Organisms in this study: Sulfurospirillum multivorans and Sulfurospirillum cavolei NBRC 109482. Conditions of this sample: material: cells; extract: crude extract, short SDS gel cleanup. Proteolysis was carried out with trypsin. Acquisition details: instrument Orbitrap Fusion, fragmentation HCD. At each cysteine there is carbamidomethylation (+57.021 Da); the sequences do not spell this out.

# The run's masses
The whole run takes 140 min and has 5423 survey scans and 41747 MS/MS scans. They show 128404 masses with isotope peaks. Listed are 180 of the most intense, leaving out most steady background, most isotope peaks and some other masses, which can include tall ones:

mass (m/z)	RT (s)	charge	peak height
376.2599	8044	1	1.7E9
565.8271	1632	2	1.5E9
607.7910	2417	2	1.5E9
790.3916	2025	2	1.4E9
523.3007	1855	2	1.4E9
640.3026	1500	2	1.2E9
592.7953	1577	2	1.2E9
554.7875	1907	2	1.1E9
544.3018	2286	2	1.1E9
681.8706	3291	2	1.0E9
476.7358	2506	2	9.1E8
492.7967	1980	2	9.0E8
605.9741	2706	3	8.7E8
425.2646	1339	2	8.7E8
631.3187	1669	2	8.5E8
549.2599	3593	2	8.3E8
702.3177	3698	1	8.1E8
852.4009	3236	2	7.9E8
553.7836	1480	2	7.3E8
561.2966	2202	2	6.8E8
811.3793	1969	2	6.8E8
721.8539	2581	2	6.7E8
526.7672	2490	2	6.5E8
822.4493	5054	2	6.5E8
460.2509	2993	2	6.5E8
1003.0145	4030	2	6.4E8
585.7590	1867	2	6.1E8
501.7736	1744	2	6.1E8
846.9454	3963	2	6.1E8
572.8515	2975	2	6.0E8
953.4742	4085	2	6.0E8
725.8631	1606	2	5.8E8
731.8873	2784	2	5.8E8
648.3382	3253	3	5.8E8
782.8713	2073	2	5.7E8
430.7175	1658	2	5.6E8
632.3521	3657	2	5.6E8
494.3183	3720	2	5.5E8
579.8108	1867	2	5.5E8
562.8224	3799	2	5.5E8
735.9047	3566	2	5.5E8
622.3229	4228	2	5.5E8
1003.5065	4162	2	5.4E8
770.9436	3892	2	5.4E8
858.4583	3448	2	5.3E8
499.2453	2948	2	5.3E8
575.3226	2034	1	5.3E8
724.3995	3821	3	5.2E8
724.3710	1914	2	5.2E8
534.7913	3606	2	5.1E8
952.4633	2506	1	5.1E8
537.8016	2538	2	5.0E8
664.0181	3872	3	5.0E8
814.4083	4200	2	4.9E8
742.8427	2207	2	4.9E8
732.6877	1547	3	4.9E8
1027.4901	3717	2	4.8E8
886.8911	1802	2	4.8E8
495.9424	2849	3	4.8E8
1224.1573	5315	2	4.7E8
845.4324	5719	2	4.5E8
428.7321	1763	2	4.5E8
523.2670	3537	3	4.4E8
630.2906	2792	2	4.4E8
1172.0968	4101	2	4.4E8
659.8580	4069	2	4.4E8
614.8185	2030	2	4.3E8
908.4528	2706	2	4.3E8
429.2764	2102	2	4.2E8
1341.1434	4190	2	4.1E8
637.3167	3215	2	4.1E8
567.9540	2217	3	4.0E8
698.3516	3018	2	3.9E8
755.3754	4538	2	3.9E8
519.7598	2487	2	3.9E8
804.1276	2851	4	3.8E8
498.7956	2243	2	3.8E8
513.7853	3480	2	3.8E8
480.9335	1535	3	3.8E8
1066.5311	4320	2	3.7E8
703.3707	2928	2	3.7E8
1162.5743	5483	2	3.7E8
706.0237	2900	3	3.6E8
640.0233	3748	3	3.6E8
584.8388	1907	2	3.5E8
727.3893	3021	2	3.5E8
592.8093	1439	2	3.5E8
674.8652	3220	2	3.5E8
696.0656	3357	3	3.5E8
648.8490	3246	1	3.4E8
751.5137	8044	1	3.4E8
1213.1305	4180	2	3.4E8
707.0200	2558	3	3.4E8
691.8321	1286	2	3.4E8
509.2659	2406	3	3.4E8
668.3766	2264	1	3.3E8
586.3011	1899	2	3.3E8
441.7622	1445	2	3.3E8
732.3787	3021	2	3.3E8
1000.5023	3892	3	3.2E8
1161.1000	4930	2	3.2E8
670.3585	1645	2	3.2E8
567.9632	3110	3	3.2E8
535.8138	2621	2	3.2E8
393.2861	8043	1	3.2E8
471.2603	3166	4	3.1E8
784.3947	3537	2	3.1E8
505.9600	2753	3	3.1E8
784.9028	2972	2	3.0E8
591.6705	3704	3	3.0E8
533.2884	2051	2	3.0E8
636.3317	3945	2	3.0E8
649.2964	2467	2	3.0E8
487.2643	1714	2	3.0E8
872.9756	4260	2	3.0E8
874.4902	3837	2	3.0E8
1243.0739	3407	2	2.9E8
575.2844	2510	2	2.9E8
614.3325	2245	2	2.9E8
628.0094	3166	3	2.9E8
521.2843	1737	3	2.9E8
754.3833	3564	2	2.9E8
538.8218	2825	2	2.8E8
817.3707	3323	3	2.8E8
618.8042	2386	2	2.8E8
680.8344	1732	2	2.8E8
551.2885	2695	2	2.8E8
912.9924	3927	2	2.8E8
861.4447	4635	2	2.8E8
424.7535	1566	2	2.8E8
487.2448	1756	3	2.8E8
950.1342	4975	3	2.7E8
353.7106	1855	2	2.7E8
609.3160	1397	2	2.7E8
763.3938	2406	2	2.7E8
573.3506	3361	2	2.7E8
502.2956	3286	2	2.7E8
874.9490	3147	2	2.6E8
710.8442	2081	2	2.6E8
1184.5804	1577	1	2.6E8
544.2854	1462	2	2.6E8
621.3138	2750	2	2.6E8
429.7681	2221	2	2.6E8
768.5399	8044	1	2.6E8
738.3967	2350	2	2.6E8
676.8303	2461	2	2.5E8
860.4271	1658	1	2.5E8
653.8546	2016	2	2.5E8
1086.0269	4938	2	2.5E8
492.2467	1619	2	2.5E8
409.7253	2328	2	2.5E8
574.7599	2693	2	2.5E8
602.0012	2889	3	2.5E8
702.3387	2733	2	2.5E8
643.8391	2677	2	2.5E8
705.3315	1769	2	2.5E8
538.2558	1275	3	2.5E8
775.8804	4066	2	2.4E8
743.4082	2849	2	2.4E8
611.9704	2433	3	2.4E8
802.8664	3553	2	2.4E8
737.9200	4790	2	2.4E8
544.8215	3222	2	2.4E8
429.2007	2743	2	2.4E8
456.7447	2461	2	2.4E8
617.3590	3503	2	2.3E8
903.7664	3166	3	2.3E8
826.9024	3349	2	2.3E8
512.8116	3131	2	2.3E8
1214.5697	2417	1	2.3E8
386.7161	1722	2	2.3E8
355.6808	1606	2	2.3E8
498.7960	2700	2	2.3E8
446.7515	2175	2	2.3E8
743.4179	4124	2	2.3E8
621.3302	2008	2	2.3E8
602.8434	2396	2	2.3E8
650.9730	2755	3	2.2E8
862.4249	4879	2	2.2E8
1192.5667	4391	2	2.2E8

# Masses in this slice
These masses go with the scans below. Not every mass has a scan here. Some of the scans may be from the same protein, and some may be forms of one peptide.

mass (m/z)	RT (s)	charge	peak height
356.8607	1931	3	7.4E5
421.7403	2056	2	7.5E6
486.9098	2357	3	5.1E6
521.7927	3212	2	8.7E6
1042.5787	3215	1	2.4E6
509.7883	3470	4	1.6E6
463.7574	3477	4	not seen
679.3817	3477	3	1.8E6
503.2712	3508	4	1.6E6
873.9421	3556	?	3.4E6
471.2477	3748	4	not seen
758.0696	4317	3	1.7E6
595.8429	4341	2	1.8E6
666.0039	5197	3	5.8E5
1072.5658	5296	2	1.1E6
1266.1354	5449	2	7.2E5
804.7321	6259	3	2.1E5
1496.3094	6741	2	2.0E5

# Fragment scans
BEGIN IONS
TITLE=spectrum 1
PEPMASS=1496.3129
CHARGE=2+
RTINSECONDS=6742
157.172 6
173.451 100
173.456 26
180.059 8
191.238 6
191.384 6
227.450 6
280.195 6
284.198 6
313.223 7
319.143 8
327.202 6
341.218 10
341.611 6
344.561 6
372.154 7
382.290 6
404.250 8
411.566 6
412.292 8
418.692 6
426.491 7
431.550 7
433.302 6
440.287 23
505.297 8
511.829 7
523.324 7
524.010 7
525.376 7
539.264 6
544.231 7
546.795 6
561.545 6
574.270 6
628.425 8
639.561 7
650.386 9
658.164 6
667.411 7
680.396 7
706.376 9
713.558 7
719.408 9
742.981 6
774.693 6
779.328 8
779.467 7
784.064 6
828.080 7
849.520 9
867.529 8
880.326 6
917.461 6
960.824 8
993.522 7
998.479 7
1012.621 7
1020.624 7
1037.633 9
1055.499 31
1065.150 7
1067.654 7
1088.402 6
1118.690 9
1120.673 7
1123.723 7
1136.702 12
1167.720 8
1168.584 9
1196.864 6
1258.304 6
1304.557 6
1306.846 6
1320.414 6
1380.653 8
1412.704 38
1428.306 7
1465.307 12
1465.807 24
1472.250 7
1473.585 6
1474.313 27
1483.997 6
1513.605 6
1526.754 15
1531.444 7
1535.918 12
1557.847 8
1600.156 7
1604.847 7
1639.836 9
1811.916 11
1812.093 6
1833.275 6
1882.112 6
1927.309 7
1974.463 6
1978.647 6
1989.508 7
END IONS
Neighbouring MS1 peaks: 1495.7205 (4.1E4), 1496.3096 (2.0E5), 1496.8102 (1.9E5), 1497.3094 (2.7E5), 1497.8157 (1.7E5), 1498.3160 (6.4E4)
Rank 1: unknown

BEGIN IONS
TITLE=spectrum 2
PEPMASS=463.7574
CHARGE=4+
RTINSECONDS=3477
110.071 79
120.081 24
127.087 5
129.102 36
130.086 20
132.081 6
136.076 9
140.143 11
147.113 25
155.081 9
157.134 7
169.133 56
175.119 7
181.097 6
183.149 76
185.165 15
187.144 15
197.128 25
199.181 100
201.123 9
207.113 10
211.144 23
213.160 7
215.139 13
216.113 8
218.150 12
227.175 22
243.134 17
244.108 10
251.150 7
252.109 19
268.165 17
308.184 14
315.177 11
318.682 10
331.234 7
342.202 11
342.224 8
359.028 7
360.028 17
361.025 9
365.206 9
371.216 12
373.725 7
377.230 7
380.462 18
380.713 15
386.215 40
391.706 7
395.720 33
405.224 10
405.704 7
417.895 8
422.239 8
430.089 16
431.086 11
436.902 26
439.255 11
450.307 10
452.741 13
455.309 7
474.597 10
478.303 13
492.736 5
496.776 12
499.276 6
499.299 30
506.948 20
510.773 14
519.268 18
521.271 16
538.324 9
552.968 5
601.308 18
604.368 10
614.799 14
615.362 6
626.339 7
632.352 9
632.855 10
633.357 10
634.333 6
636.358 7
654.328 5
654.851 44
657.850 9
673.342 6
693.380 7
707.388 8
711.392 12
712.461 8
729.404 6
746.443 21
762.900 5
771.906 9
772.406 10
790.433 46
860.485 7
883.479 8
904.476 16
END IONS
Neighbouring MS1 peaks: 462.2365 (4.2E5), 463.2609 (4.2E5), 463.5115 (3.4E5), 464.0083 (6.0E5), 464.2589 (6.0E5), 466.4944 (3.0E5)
Rank 1: PVLEVIHEGHHSSVLAK (confidence 99%)
Ions assigned:
- imm(H), 110.071
- y1-H2O, 129.102
- y1-NH3, 130.086
- y1, 147.113
- a2, 169.133
- b2, 197.128
- y2-NH3, 201.123
- y2, 218.150
- y3, 331.234
- int. VLE, 342.202
- y7++, 371.216
- b4, 439.255
- b5, 538.324
- y11++, 601.308
- y6, 604.368
- y12++, 657.850
- y13++, 707.388
- y14-H2O++, 762.900
- y14++, 771.906
- y14++ isotope, 772.406

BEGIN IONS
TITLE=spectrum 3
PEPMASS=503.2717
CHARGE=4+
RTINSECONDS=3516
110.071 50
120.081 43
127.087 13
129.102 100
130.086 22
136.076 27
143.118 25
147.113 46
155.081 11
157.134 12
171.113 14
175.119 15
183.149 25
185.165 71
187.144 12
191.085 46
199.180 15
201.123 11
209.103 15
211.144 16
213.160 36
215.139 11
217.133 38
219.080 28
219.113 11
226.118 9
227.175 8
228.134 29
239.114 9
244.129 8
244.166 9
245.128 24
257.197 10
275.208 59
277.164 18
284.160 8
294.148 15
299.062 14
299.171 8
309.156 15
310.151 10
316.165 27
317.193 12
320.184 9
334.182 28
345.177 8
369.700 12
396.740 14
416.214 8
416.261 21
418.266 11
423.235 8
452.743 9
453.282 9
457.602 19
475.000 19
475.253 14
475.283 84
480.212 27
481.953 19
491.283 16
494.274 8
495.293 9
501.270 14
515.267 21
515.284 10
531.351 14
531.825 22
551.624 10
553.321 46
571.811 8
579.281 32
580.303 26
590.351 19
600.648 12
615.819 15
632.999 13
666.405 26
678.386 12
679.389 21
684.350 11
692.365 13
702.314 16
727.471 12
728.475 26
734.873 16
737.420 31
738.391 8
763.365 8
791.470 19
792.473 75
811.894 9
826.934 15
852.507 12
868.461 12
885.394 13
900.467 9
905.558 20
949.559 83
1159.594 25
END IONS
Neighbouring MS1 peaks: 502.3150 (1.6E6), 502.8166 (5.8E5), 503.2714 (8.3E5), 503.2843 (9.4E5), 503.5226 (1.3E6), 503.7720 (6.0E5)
Rank 1: LPFAITHAPGHMFVTDKK (confidence 99%)
Ions assigned:
- imm(H), 110.071
- imm(F), 120.081
- y1-H2O, 129.102
- y1-NH3, 130.086
- y1, 147.113
- a2, 183.149
- b2, 211.144
- int. APG, 226.118
- y2-H2O, 257.197
- y2, 275.208
- int. THA, 310.151
- int. PFA, 316.165
- int. TDK, 345.177
- int. AITH, 423.235
- y17++++, 475.000
- y17++++ isotope, 475.253
- y4, 491.283
- b10-H2O++, 494.274
- y15+++, 551.624
- b11++, 571.811
- y10++, 580.303
- y5, 590.351
- y16+++, 600.648
- y11++, 615.819
- y17+++, 632.999
- y12++, 684.350
- y13++, 734.873
- y6, 737.420
- y15++, 826.934
- y7, 868.461
- y16++, 900.467
- y10, 1159.594

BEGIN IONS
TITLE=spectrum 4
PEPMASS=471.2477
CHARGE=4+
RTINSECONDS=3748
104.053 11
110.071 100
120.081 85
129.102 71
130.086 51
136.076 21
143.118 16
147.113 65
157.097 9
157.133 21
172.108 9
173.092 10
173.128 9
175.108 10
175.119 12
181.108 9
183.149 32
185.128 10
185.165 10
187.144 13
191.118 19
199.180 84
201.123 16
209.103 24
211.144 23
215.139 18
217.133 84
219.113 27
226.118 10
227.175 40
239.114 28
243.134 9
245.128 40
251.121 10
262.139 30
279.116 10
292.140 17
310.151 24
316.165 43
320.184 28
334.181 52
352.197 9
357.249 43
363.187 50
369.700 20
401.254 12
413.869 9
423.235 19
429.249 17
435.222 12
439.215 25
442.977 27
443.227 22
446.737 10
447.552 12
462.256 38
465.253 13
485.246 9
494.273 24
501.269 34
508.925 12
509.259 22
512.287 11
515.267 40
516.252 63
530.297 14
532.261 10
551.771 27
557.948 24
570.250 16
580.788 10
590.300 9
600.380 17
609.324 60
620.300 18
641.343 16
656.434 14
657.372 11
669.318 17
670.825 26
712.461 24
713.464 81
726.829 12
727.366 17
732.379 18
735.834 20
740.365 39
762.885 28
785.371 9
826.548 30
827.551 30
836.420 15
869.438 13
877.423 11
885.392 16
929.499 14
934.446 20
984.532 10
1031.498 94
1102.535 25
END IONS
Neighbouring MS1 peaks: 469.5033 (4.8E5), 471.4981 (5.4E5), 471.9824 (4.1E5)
Against scan 3, this peptide measures about 128.10 Da lighter. Shared peaks include scan 3's b2 and y1. Moved by the same mass: scan 3's y4 to 363.187 (y3 here), y5 to 462.256 (y4 here), y6 to 609.324 (y5 here), y7 to 740.365 (y6 here), y10 to 1031.498 (y9 here).
Rank 1: LPFAITHAPGHMFVTDK (confidence 99%)
Ions assigned:
- imm(M), 104.053
- imm(H), 110.071
- imm(F), 120.081
- y1-H2O, 129.102
- y1-NH3, 130.086
- y1, 147.113
- int. AI-CO, 157.133
- y3-H2O++, 173.092
- int. VT-CO, 173.128
- int. HA-CO, 181.108
- a2, 183.149
- int. AI, 185.128
- int. IT-CO, 187.144
- int. FA-CO, 191.118
- int. VT, 201.123
- int. HA, 209.103
- b2, 211.144
- int. IT, 215.139
- int. PF-CO, 217.133
- int. FA, 219.113
- int. APG, 226.118
- int. TH, 239.114
- int. PF, 245.128
- int. MF-CO, 251.121
- y2, 262.139
- int. MF, 279.116
- int. PGH, 292.140
- int. THA, 310.151
- int. PFA, 316.165
- int. ITH, 352.197
- y3, 363.187
- a4, 401.254
- y11+++, 413.869
- int. AITH, 423.235
- b4, 429.249
- y7++, 439.215
- y16++++, 442.977
- y16++++ isotope, 443.227
- y12+++, 447.552
- y4, 462.256
- y13+++, 485.246
- b10-H2O++, 494.273
- y14+++, 508.925
- y14+++ isotope, 509.259
- y9++, 516.252
- int. PFAIT, 530.297
- y10++, 551.771
- y15+++, 557.948
- int. PGHMF, 570.250
- y16+++, 590.300
- y5, 609.324
- y11++, 620.300
- int. PGHMFV, 669.318
- y12++, 670.825
- y13++, 727.366
- y6, 740.365
- y14++, 762.885
- y15++, 836.420
- y7, 877.423
- y8, 934.446
- y9, 1031.498
- y10, 1102.535

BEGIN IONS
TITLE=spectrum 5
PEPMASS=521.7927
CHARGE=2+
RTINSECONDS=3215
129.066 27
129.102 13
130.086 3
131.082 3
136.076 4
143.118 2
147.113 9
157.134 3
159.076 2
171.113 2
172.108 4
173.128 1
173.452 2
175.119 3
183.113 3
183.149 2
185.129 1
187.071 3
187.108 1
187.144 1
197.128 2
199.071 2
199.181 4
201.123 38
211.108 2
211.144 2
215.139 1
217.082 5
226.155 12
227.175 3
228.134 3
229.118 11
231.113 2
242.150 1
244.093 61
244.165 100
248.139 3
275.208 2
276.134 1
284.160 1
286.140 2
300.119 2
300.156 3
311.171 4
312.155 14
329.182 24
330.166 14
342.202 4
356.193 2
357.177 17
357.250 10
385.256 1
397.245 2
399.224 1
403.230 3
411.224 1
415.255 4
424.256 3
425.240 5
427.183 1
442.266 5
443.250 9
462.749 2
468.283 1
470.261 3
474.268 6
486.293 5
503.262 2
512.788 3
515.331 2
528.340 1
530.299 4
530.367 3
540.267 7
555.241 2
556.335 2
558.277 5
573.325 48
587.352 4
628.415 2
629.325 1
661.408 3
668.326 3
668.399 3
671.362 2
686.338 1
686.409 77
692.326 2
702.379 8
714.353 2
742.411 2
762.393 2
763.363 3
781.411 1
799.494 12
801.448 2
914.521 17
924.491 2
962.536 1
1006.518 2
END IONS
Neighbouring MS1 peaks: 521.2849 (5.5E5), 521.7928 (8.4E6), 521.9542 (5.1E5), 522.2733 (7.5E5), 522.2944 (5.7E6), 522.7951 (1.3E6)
Rank 1: GADILSEIPK (confidence 99%)
Ions assigned:
- b2, 129.066
- y1-H2O, 129.102
- y1-NH3, 130.086
- y1, 147.113
- int. AD-CO, 159.076
- int. LS-CO, 173.128
- int. LS-H2O, 183.113
- int. IP-CO, 183.149
- int. AD, 187.071
- int. SE-H2O, 199.071
- int. IL-CO, 199.181
- int. LS, 201.123
- int. IP, 211.144
- int. SE, 217.082
- y2-H2O, 226.155
- int. IL, 227.175
- int. DI, 229.118
- b3, 244.093
- y2, 244.165
- int. ADI, 300.156
- int. LSE-H2O, 312.155
- a4, 329.182
- int. LSE, 330.166
- int. DIL, 342.202
- b4, 357.177
- y3, 357.250
- a5, 442.266
- int. ILSE, 443.250
- y4-H2O, 468.283
- b5, 470.261
- y4, 486.293
- precursor-H2O++, 512.788
- y5, 573.325
- b7-H2O, 668.326
- y6-H2O, 668.399
- b7, 686.338
- y6, 686.409
- b8-H2O, 781.411
- y7, 799.494
- y8, 914.521

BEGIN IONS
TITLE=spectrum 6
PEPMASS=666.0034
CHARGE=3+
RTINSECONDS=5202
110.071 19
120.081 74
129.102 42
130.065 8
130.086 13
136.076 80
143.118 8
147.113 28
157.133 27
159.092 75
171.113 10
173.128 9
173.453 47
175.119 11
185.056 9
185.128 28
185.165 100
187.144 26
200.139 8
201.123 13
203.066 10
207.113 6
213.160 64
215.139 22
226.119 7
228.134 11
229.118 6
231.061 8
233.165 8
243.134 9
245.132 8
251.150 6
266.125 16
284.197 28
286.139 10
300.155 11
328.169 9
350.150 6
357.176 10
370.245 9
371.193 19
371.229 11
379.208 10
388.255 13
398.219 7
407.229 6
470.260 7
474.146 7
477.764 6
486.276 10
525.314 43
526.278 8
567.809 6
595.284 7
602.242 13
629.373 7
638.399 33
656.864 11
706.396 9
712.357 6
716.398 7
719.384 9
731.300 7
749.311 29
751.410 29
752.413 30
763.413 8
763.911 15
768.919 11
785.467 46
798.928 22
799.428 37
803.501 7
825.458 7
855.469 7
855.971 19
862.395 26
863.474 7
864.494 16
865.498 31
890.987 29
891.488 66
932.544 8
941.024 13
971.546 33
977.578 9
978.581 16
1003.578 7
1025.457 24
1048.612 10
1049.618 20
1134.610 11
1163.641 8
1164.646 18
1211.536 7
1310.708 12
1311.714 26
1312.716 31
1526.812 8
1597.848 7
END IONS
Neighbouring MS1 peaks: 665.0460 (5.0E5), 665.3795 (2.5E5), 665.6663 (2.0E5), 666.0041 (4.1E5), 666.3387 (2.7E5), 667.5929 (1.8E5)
Rank 1: DDENKFIYWFIHQLK (confidence 99%)
Ions assigned:
- imm(H), 110.071
- imm(F), 120.081
- y1-H2O, 129.102
- y1-NH3, 130.086
- imm(Y), 136.076
- y1, 147.113
- imm(W), 159.092
- a2, 203.066
- b2, 231.061
- y3-H2O, 370.245
- y3-NH3, 371.229
- int. IHQ, 379.208
- y3, 388.255
- int. FIH, 398.219
- b4, 474.146
- y7-NH3++, 477.764
- y7++, 486.276
- y4, 525.314
- int. FIHQ, 526.278
- y8++, 567.809
- b5, 602.242
- y5, 638.399
- b6-H2O, 731.300
- b6, 749.311
- y6, 785.467
- b7, 862.395
- y7, 971.546
- b8, 1025.457
- y8, 1134.610
- b9, 1211.536
Likely co-fragmented peptide: IVAIADVFDALISTRPYK (3+, m/z 664.71): b2 213.160, b3 284.197, y3 407.229, y6 751.410, y7 864.494, y8 977.578, y9 1048.612, y10 1163.641, y11 1310.708

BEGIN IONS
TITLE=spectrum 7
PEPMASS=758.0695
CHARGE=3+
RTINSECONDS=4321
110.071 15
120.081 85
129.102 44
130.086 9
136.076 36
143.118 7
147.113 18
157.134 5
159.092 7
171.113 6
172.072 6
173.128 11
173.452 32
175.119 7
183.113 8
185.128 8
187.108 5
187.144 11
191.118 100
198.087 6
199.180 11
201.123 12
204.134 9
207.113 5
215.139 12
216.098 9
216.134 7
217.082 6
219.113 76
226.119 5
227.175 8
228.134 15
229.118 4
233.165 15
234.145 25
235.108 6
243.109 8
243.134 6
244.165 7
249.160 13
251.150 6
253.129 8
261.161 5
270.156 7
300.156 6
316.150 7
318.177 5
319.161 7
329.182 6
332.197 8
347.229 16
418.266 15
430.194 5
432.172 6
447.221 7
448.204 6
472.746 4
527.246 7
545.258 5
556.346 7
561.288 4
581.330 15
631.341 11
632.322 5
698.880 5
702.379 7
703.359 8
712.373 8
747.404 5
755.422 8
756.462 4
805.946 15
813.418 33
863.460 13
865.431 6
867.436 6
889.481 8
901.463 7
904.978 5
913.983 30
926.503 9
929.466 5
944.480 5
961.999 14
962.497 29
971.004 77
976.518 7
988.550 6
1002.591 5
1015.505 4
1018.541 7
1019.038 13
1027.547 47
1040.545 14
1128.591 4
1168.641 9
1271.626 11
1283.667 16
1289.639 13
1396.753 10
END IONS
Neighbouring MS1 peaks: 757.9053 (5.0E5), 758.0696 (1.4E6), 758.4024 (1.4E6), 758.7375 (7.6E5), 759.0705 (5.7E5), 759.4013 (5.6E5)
Rank 1: AFINTDTLLDKNITMYALSK (confidence 99%)
Ions assigned:
- imm(F), 120.081
- y1-H2O, 129.102
- y1-NH3, 130.086
- imm(Y), 136.076
- y1, 147.113
- int. AL-CO, 157.134
- int. AL, 185.128
- int. TL-CO, 187.144
- a2, 191.118
- int. NT-H2O, 198.087
- int. LL-CO, 199.180
- y4-NH3++, 201.123
- int. YA-CO, 207.113
- int. TL, 215.139
- int. NT, 216.098
- y2-H2O, 216.134
- int. TD, 217.082
- b2, 219.113
- int. LL, 227.175
- int. IN, 228.134
- int. LD, 229.118
- int. FI-CO, 233.165
- y2, 234.145
- int. YA, 235.108
- int. FI, 261.161
- int. INT, 329.182
- b3, 332.197
- y3, 347.229
- y4, 418.266
- int. NTDT, 432.172
- y5, 581.330
- y12++, 698.880
- y6, 712.373
- y13++, 755.422
- y14++, 805.946
- y7, 813.418
- y15++, 863.460
- y16-H2O++, 904.978
- y16++, 913.983
- y8, 926.503
- y17-H2O++, 961.999
- y17-NH3++, 962.497
- y17++, 971.004
- y18-H2O++, 1018.541
- y18-NH3++, 1019.038
- y18++, 1027.547
- y9, 1040.545
- y10, 1168.641
- y11, 1283.667
- y12, 1396.753

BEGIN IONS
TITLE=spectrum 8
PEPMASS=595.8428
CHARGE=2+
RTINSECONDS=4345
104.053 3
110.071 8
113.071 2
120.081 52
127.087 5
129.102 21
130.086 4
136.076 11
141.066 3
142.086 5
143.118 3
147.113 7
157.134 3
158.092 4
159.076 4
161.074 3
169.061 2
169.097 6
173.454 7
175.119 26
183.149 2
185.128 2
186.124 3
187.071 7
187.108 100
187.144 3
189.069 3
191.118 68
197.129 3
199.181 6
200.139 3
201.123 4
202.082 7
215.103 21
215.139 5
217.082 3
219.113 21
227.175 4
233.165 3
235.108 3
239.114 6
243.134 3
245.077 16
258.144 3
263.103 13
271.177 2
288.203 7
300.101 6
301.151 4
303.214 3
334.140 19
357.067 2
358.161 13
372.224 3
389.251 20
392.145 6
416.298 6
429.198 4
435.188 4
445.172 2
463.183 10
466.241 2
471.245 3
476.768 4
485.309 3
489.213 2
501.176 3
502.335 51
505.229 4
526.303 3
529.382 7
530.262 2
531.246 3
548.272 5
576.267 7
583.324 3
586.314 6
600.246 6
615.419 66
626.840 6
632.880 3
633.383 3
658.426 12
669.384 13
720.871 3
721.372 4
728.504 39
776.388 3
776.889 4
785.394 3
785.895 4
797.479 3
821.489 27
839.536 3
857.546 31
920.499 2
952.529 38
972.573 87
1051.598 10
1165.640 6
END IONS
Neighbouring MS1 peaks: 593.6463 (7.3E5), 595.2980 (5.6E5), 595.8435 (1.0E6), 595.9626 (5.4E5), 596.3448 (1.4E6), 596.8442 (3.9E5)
Rank 1: AFDELILTLR (confidence 99%)
Ions assigned:
- imm(F), 120.081
- y1-NH3, 158.092
- y1, 175.119
- int. LT-CO, 187.144
- a2, 191.118
- int. LT-H2O, 197.129
- int. LI-CO, 199.181
- int. LT, 215.139
- int. DE-CO, 217.082
- b2, 219.113
- int. LI, 227.175
- int. FD-CO, 235.108
- int. EL, 243.134
- int. DE, 245.077
- int. FD, 263.103
- y2-NH3, 271.177
- y2, 288.203
- b3, 334.140
- int. DEL, 358.161
- y3-NH3, 372.224
- y3, 389.251
- int. FDE, 392.145
- a4, 435.188
- b4-H2O, 445.172
- b4, 463.183
- int. DELI, 471.245
- y4-NH3, 485.309
- y4, 502.335
- int. FDEL, 505.229
- a5, 548.272
- b5, 576.267
- y5, 615.419
- y6, 728.504
- y7-H2O, 839.536
- y7, 857.546
- y8, 972.573
Likely co-fragmented peptide: DVEGMSNVMYEILKR (3+, m/z 595.30): b2 215.103, y2 303.214, y3 416.298, y4 529.382, y5 658.426, y6 821.489, y7 952.529, y8 1051.598, y9 1165.640

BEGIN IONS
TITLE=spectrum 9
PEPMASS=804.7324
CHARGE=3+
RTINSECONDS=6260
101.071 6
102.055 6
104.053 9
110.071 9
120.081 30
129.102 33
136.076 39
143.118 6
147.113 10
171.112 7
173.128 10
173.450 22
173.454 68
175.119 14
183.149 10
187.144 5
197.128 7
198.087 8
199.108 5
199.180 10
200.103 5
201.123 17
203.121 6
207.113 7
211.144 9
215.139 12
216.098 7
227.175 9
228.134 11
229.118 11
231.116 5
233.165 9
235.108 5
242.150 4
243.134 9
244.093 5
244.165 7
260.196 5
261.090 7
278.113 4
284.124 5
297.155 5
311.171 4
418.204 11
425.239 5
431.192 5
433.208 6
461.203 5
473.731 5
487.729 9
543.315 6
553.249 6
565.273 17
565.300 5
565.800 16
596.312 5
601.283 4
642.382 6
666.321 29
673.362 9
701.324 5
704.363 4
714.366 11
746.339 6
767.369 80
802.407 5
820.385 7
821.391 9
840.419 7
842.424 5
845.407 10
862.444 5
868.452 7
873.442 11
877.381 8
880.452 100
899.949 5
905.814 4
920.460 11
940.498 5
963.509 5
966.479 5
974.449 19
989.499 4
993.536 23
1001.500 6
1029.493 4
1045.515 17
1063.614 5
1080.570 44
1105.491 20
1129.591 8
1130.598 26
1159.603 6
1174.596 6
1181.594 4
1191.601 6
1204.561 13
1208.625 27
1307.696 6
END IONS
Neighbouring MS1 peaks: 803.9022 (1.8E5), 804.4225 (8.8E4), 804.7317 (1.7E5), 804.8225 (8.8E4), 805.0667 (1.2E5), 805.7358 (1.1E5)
Rank 1: VEKDELMEMVQSILTTFNER (confidence 99%)
Ions assigned:
- imm(Q), 101.071
- imm(E), 102.055
- imm(M), 104.053
- imm(F), 120.081
- y1, 175.119
- int. LT-CO, 187.144
- int. LT-H2O, 197.128
- int. QS-H2O, 198.087
- int. IL-CO, 199.180
- a2, 201.123
- int. MV-CO, 203.121
- int. LT, 215.139
- int. QS, 216.098
- int. IL, 227.175
- int. VQ, 228.134
- b2, 229.118
- int. MV, 231.116
- int. EL, 243.134
- int. NE, 244.093
- int. ME, 261.090
- y3, 418.204
- b8++, 487.729
- b9++, 553.249
- y4, 565.273
- b5, 601.283
- y5, 666.321
- b12-H2O++, 701.324
- b6, 714.366
- y6, 767.369
- b7, 845.407
- y7-H2O, 862.444
- y7, 880.452
- b8, 974.449
- y8, 993.536
- y9, 1080.570
- b9, 1105.491
- y10-NH3, 1191.601
- b10, 1204.561
- y10, 1208.625
- y11, 1307.696

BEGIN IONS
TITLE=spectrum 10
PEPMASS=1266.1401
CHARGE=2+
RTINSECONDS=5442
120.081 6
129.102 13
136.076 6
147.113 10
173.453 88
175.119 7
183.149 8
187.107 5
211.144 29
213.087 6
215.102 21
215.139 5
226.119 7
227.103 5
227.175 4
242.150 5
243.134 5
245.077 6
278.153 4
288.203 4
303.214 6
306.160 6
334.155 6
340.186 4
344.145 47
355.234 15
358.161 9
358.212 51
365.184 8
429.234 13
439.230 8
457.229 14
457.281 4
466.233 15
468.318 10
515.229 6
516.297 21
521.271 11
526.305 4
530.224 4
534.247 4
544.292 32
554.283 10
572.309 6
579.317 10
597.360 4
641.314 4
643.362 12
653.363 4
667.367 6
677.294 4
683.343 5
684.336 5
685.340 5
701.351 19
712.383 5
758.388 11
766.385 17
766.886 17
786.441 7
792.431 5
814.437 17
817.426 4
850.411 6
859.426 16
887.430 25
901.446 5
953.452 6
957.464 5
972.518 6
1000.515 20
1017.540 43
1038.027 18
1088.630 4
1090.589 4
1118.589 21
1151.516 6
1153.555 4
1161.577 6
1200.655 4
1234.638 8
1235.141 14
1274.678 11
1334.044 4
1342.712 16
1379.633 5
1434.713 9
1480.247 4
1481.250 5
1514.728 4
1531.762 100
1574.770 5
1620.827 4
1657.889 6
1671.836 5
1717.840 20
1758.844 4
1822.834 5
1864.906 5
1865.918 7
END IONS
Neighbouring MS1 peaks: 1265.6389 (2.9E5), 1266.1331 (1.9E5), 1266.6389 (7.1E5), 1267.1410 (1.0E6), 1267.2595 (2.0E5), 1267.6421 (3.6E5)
Rank 1: VDEIPLFWPCGVTPQNVITSMK (confidence 99%)
Ions assigned:
- imm(F), 120.081
- y1-H2O, 129.102
- y1, 147.113
- int. IP-CO, 183.149
- a2, 187.107
- int. IP, 211.144
- b2, 215.102
- int. IT, 215.139
- int. PQ, 226.119
- int. EI, 243.134
- int. DE, 245.077
- y2, 278.153
- int. FW-CO, 306.160
- int. FW, 334.155
- int. EIP, 340.186
- b3, 344.145
- int. DEI, 358.161
- int. PLF, 358.212
- y3, 365.184
- a4, 429.234
- int. PQNV, 439.230
- b4, 457.229
- y4, 466.233
- int. PCGVT, 515.229
- int. PLFW, 544.292
- b5, 554.283
- y5, 579.317
- int. PQNVIT, 653.363
- b6, 667.367
- y14++, 766.385
- y14++ isotope, 766.886
- a7, 786.441
- y7, 792.431
- b7, 814.437
- y15-H2O++, 850.411
- y15++, 859.426
- a8, 972.518
- b8, 1000.515
- y9, 1017.540
- y18++, 1038.027
- y10, 1118.589
- y12, 1274.678
- y13, 1434.713
- b13, 1514.728
- y14, 1531.762
- y15, 1717.840
- y16, 1864.906
- y16 isotope, 1865.918

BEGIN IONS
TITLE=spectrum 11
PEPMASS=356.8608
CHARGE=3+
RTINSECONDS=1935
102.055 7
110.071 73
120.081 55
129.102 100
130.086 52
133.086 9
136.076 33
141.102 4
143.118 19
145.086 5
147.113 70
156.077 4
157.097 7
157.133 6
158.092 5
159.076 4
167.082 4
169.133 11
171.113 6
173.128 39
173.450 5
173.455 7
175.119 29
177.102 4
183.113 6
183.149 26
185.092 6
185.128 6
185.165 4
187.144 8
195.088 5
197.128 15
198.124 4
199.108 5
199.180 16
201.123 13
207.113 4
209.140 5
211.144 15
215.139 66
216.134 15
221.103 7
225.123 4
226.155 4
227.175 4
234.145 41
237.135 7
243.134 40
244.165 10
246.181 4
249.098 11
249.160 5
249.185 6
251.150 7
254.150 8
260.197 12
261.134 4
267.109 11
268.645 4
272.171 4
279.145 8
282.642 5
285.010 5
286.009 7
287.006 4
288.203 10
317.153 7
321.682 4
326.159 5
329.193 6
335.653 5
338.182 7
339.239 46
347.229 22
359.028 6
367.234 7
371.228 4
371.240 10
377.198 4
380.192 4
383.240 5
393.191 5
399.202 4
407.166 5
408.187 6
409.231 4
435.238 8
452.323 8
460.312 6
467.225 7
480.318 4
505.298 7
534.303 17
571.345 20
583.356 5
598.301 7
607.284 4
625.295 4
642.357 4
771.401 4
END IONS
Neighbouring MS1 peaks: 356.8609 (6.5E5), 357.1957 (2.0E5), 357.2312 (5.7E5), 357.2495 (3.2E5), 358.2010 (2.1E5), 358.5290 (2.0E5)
Rank 1: none found

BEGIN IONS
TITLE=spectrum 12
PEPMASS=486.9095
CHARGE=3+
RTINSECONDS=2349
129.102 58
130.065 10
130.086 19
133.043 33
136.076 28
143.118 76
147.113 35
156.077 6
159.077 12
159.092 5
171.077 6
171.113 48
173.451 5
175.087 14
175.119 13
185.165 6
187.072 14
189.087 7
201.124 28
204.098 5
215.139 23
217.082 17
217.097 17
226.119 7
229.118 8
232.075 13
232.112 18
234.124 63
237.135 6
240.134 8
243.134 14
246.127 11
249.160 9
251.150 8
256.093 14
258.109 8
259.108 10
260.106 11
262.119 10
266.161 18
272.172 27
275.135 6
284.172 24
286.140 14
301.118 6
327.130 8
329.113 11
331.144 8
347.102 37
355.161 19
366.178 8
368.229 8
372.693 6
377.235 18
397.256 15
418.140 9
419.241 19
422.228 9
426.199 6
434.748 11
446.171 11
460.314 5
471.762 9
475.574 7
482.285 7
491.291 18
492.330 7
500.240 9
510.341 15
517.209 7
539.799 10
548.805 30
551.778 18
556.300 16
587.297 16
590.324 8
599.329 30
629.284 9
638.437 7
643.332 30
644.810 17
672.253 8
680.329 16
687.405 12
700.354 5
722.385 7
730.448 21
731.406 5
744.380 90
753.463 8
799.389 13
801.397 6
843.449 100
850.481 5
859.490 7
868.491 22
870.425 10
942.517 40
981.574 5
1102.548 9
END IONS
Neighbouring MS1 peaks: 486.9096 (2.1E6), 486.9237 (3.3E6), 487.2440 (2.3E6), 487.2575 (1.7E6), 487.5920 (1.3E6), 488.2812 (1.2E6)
Rank 1: VADACVVTSHFPR (confidence 99%)
Ions assigned:
- imm(C(cam)), 133.043
- a2, 143.118
- b2, 171.113
- y1, 175.119
- int. ADA, 258.109
- y2, 272.172
- b3, 286.140
- int. ACV, 331.144
- int. DAC, 347.102
- y6++, 372.693
- int. ADAC, 418.140
- y3, 419.241
- y7++, 422.228
- int. DACV, 446.171
- y8++, 471.762
- b5, 517.209
- y9++, 551.778
- y4, 556.300
- y10++, 587.297
- y5, 643.332
- y11++, 644.810
- y12++, 680.329
- y6, 744.380
- y7, 843.449
- y8, 942.517
- y9, 1102.548
Likely co-fragmented peptide: NFTDIDDKIIHK (3+, m/z 486.92): y1 147.113, b2 262.119, y2 284.172, y3 397.256, y4 510.341, y5 638.437, y6 753.463, y7 868.491, y8 981.574

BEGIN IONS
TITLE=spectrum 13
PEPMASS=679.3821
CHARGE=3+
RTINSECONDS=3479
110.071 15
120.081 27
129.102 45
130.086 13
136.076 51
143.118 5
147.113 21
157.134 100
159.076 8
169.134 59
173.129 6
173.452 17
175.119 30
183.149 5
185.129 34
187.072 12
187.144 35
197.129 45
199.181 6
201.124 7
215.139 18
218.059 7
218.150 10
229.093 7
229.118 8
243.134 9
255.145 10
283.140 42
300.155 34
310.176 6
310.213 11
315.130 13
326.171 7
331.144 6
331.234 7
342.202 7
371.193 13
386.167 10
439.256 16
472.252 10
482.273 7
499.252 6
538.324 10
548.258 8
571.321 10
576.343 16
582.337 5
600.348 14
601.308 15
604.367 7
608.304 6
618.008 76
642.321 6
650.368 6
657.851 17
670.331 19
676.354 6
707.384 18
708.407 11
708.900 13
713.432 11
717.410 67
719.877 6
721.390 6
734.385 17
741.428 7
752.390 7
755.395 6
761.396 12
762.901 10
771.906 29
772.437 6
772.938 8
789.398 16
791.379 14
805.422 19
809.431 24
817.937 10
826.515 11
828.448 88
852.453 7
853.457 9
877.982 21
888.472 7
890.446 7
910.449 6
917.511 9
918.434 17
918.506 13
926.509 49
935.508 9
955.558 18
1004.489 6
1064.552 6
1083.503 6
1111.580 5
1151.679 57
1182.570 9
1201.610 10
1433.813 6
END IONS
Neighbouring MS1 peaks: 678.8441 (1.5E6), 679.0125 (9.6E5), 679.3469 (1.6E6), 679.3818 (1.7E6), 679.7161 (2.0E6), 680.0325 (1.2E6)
Compared with scan 2, the neutral mass is about 184.12 Da heavier. Recurring here: scan 2's y1, y2, y3, y6, y11++, y12++, y13++ and y14++.
Rank 1: AIPVLEVIHEGHHSSVLAK (confidence 99%)
Ions assigned:
- imm(H), 110.071
- y1-H2O, 129.102
- y1-NH3, 130.086
- y1, 147.113
- a2, 157.134
- b2, 185.129
- y2-NH3, 201.124
- y2, 218.150
- int. IPV, 310.213
- y3, 331.234
- int. VLE, 342.202
- int. PVLE, 439.256
- int. PVLEV, 538.324
- y11++, 601.308
- y6, 604.367
- y17+++, 618.008
- y12++, 657.851
- y13++, 707.384
- y7, 741.428
- y14-H2O++, 762.901
- y14++, 771.906
- y15++, 828.448
- b16++, 853.457
- y16++, 877.982
- y17++, 926.509
- y9, 935.508
- y10, 1064.552
- y11, 1201.610

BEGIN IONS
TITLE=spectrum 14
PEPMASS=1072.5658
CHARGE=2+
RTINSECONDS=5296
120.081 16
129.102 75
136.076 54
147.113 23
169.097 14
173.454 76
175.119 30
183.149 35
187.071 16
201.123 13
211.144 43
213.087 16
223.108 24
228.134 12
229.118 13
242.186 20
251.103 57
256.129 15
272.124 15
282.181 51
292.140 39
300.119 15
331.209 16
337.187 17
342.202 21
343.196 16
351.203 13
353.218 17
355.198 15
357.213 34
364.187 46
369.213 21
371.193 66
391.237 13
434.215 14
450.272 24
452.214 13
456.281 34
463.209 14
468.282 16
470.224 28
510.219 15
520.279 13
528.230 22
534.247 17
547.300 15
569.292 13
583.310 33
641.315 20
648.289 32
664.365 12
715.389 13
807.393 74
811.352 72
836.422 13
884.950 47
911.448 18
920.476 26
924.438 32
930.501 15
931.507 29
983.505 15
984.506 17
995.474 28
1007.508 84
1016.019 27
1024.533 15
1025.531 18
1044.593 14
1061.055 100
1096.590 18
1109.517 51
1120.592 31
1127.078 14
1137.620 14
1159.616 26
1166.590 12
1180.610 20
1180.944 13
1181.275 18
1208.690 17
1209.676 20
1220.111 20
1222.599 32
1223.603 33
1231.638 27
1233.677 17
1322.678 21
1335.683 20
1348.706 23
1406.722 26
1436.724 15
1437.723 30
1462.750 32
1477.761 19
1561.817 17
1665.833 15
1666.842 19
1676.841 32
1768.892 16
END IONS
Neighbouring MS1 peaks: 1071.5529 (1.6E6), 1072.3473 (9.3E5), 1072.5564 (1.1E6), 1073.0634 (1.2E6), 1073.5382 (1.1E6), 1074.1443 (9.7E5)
Rank 1: LPASVDVNDLISIGTEEMIK (confidence 99%)
Ions assigned:
- y1-H2O, 129.102
- y1, 147.113
- a2, 183.149
- b2, 211.144
- y2-H2O, 242.186
- int. PAS, 256.129
- b3, 282.181
- int. DLI, 342.202
- b4-H2O, 351.203
- int. PASV, 355.198
- b4, 369.213
- y3, 391.237
- b5-H2O, 450.272
- b5, 468.282
- int. PASVD, 470.224
- y4, 520.279
- int. PASVDV, 569.292
- b6, 583.310
- b7-H2O, 664.365
- y7, 807.393
- b9, 911.448
- y8, 920.476
- y9, 1007.508
- y19++, 1016.019
- b10, 1024.533
- b10 isotope, 1025.531
- y10, 1120.592
- b11, 1137.620
- y11, 1233.677
- y12, 1348.706
- y13, 1462.750
- y14, 1561.817
- y15, 1676.841

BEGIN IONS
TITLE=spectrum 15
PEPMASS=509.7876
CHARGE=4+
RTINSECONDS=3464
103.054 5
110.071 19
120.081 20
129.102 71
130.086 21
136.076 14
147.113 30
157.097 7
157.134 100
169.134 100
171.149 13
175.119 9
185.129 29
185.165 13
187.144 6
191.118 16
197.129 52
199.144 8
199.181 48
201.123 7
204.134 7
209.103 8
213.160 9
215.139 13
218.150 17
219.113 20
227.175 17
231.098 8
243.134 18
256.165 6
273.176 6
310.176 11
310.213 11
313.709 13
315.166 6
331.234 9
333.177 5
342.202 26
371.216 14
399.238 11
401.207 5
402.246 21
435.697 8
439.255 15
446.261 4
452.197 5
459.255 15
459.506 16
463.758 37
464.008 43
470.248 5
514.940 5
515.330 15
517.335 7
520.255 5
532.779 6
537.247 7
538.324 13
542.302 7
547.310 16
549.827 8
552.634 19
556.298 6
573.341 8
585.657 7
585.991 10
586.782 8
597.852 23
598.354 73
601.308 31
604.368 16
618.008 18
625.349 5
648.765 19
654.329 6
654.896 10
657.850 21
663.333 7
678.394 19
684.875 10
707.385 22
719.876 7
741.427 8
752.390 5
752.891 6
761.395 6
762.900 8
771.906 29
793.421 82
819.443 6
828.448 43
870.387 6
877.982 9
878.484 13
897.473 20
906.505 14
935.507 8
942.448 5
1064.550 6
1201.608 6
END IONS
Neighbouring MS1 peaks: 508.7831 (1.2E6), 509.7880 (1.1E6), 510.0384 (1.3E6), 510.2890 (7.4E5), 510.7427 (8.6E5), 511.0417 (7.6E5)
Same neutral mass as scan 13, at another charge and at about the same time. The peaks in common include scan 13's y11, y11++, y12++, y13++, y14++, y15++, y16++ and y17+++.
Rank 1: AIPVLEVIHEGHHSSVLAK (confidence 99%)
Ions assigned:
- imm(H), 110.071
- y1-H2O, 129.102
- y1-NH3, 130.086
- y1, 147.113
- a2, 157.134
- b2, 185.129
- y2-NH3, 201.123
- y2, 218.150
- int. IPV, 310.213
- y3, 331.234
- int. VLE, 342.202
- y7++, 371.216
- y11+++, 401.207
- int. PVLE, 439.255
- y9-H2O++, 459.255
- y17++++, 463.758
- y17++++ isotope, 464.008
- y14+++, 514.940
- y5, 517.335
- y10++, 532.779
- int. PVLEV, 538.324
- y15+++, 552.634
- y16+++, 585.657
- y16+++ isotope, 585.991
- y11++, 601.308
- y6, 604.368
- y17+++, 618.008
- y12++, 657.850
- y13++, 707.385
- y7, 741.427
- y14-H2O++, 762.900
- y14++, 771.906
- y15-H2O++, 819.443
- y15++, 828.448
- y16++, 877.982
- y8, 878.484
- y9, 935.507
- y10, 1064.550
- y11, 1201.608

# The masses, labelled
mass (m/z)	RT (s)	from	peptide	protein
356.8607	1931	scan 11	not assigned	-
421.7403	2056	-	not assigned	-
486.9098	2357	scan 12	VADACVVTSHFPR	Hydro-lyase (A0AA86AJ84)
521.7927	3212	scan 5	GADILSEIPK	Hydro-lyase (A0AA86AJ84)
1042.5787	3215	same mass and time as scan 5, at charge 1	GADILSEIPK	Hydro-lyase (A0AA86AJ84)
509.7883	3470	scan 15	AIPVLEVIHEGHHSSVLAK	Hydro-lyase (A0AA86AJ84)
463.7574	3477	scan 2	PVLEVIHEGHHSSVLAK	Hydro-lyase (A0AA86AJ84)
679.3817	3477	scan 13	AIPVLEVIHEGHHSSVLAK	Hydro-lyase (A0AA86AJ84)
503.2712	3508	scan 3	LPFAITHAPGHMFVTDKK	Hydro-lyase (A0AA86AJ84)
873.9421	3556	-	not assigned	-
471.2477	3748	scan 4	LPFAITHAPGHMFVTDK	Hydro-lyase (A0AA86AJ84)
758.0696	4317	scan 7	AFINTDTLLDKNITMYALSK	CDP-abequose synthase (A0AA86E3E2)
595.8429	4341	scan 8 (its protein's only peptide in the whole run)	AFDELILTLR	Phospholipid ABC transporter, ATP-binding protein MlaF (A0AA86DY94) (rests on one peptide)
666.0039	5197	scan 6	DDENKFIYWFIHQLK	CDP-abequose synthase (A0AA86E3E2)
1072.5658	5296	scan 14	LPASVDVNDLISIGTEEMIK	fliA
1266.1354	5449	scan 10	VDEIPLFWPCGVTPQNVITSMK	Hydro-lyase (A0AA86AJ84)
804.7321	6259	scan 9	VEKDELMEMVQSILTTFNER	fliA
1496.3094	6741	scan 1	not assigned	-

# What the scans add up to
- Scans 2, 3, 4, 5, 10, 12, 13 and 15: 7 peptides of Hydro-lyase (SMUL_0454, A0AA86AJ84). These scans cover residues 52-80, 166-178 and 210-249 of its 255 residues.
- Scans 6 and 7: 2 peptides of CDP-abequose synthase (SMUL_2477, A0AA86E3E2). These scans cover residues 108-127 and 157-171 of its 290 residues.
- Scans 9 and 14: 2 peptides of RNA polymerase sigma factor for flagellar operon (fliA, A0AA86DX63). These scans cover residues 44-63 and 171-190 of its 239 residues.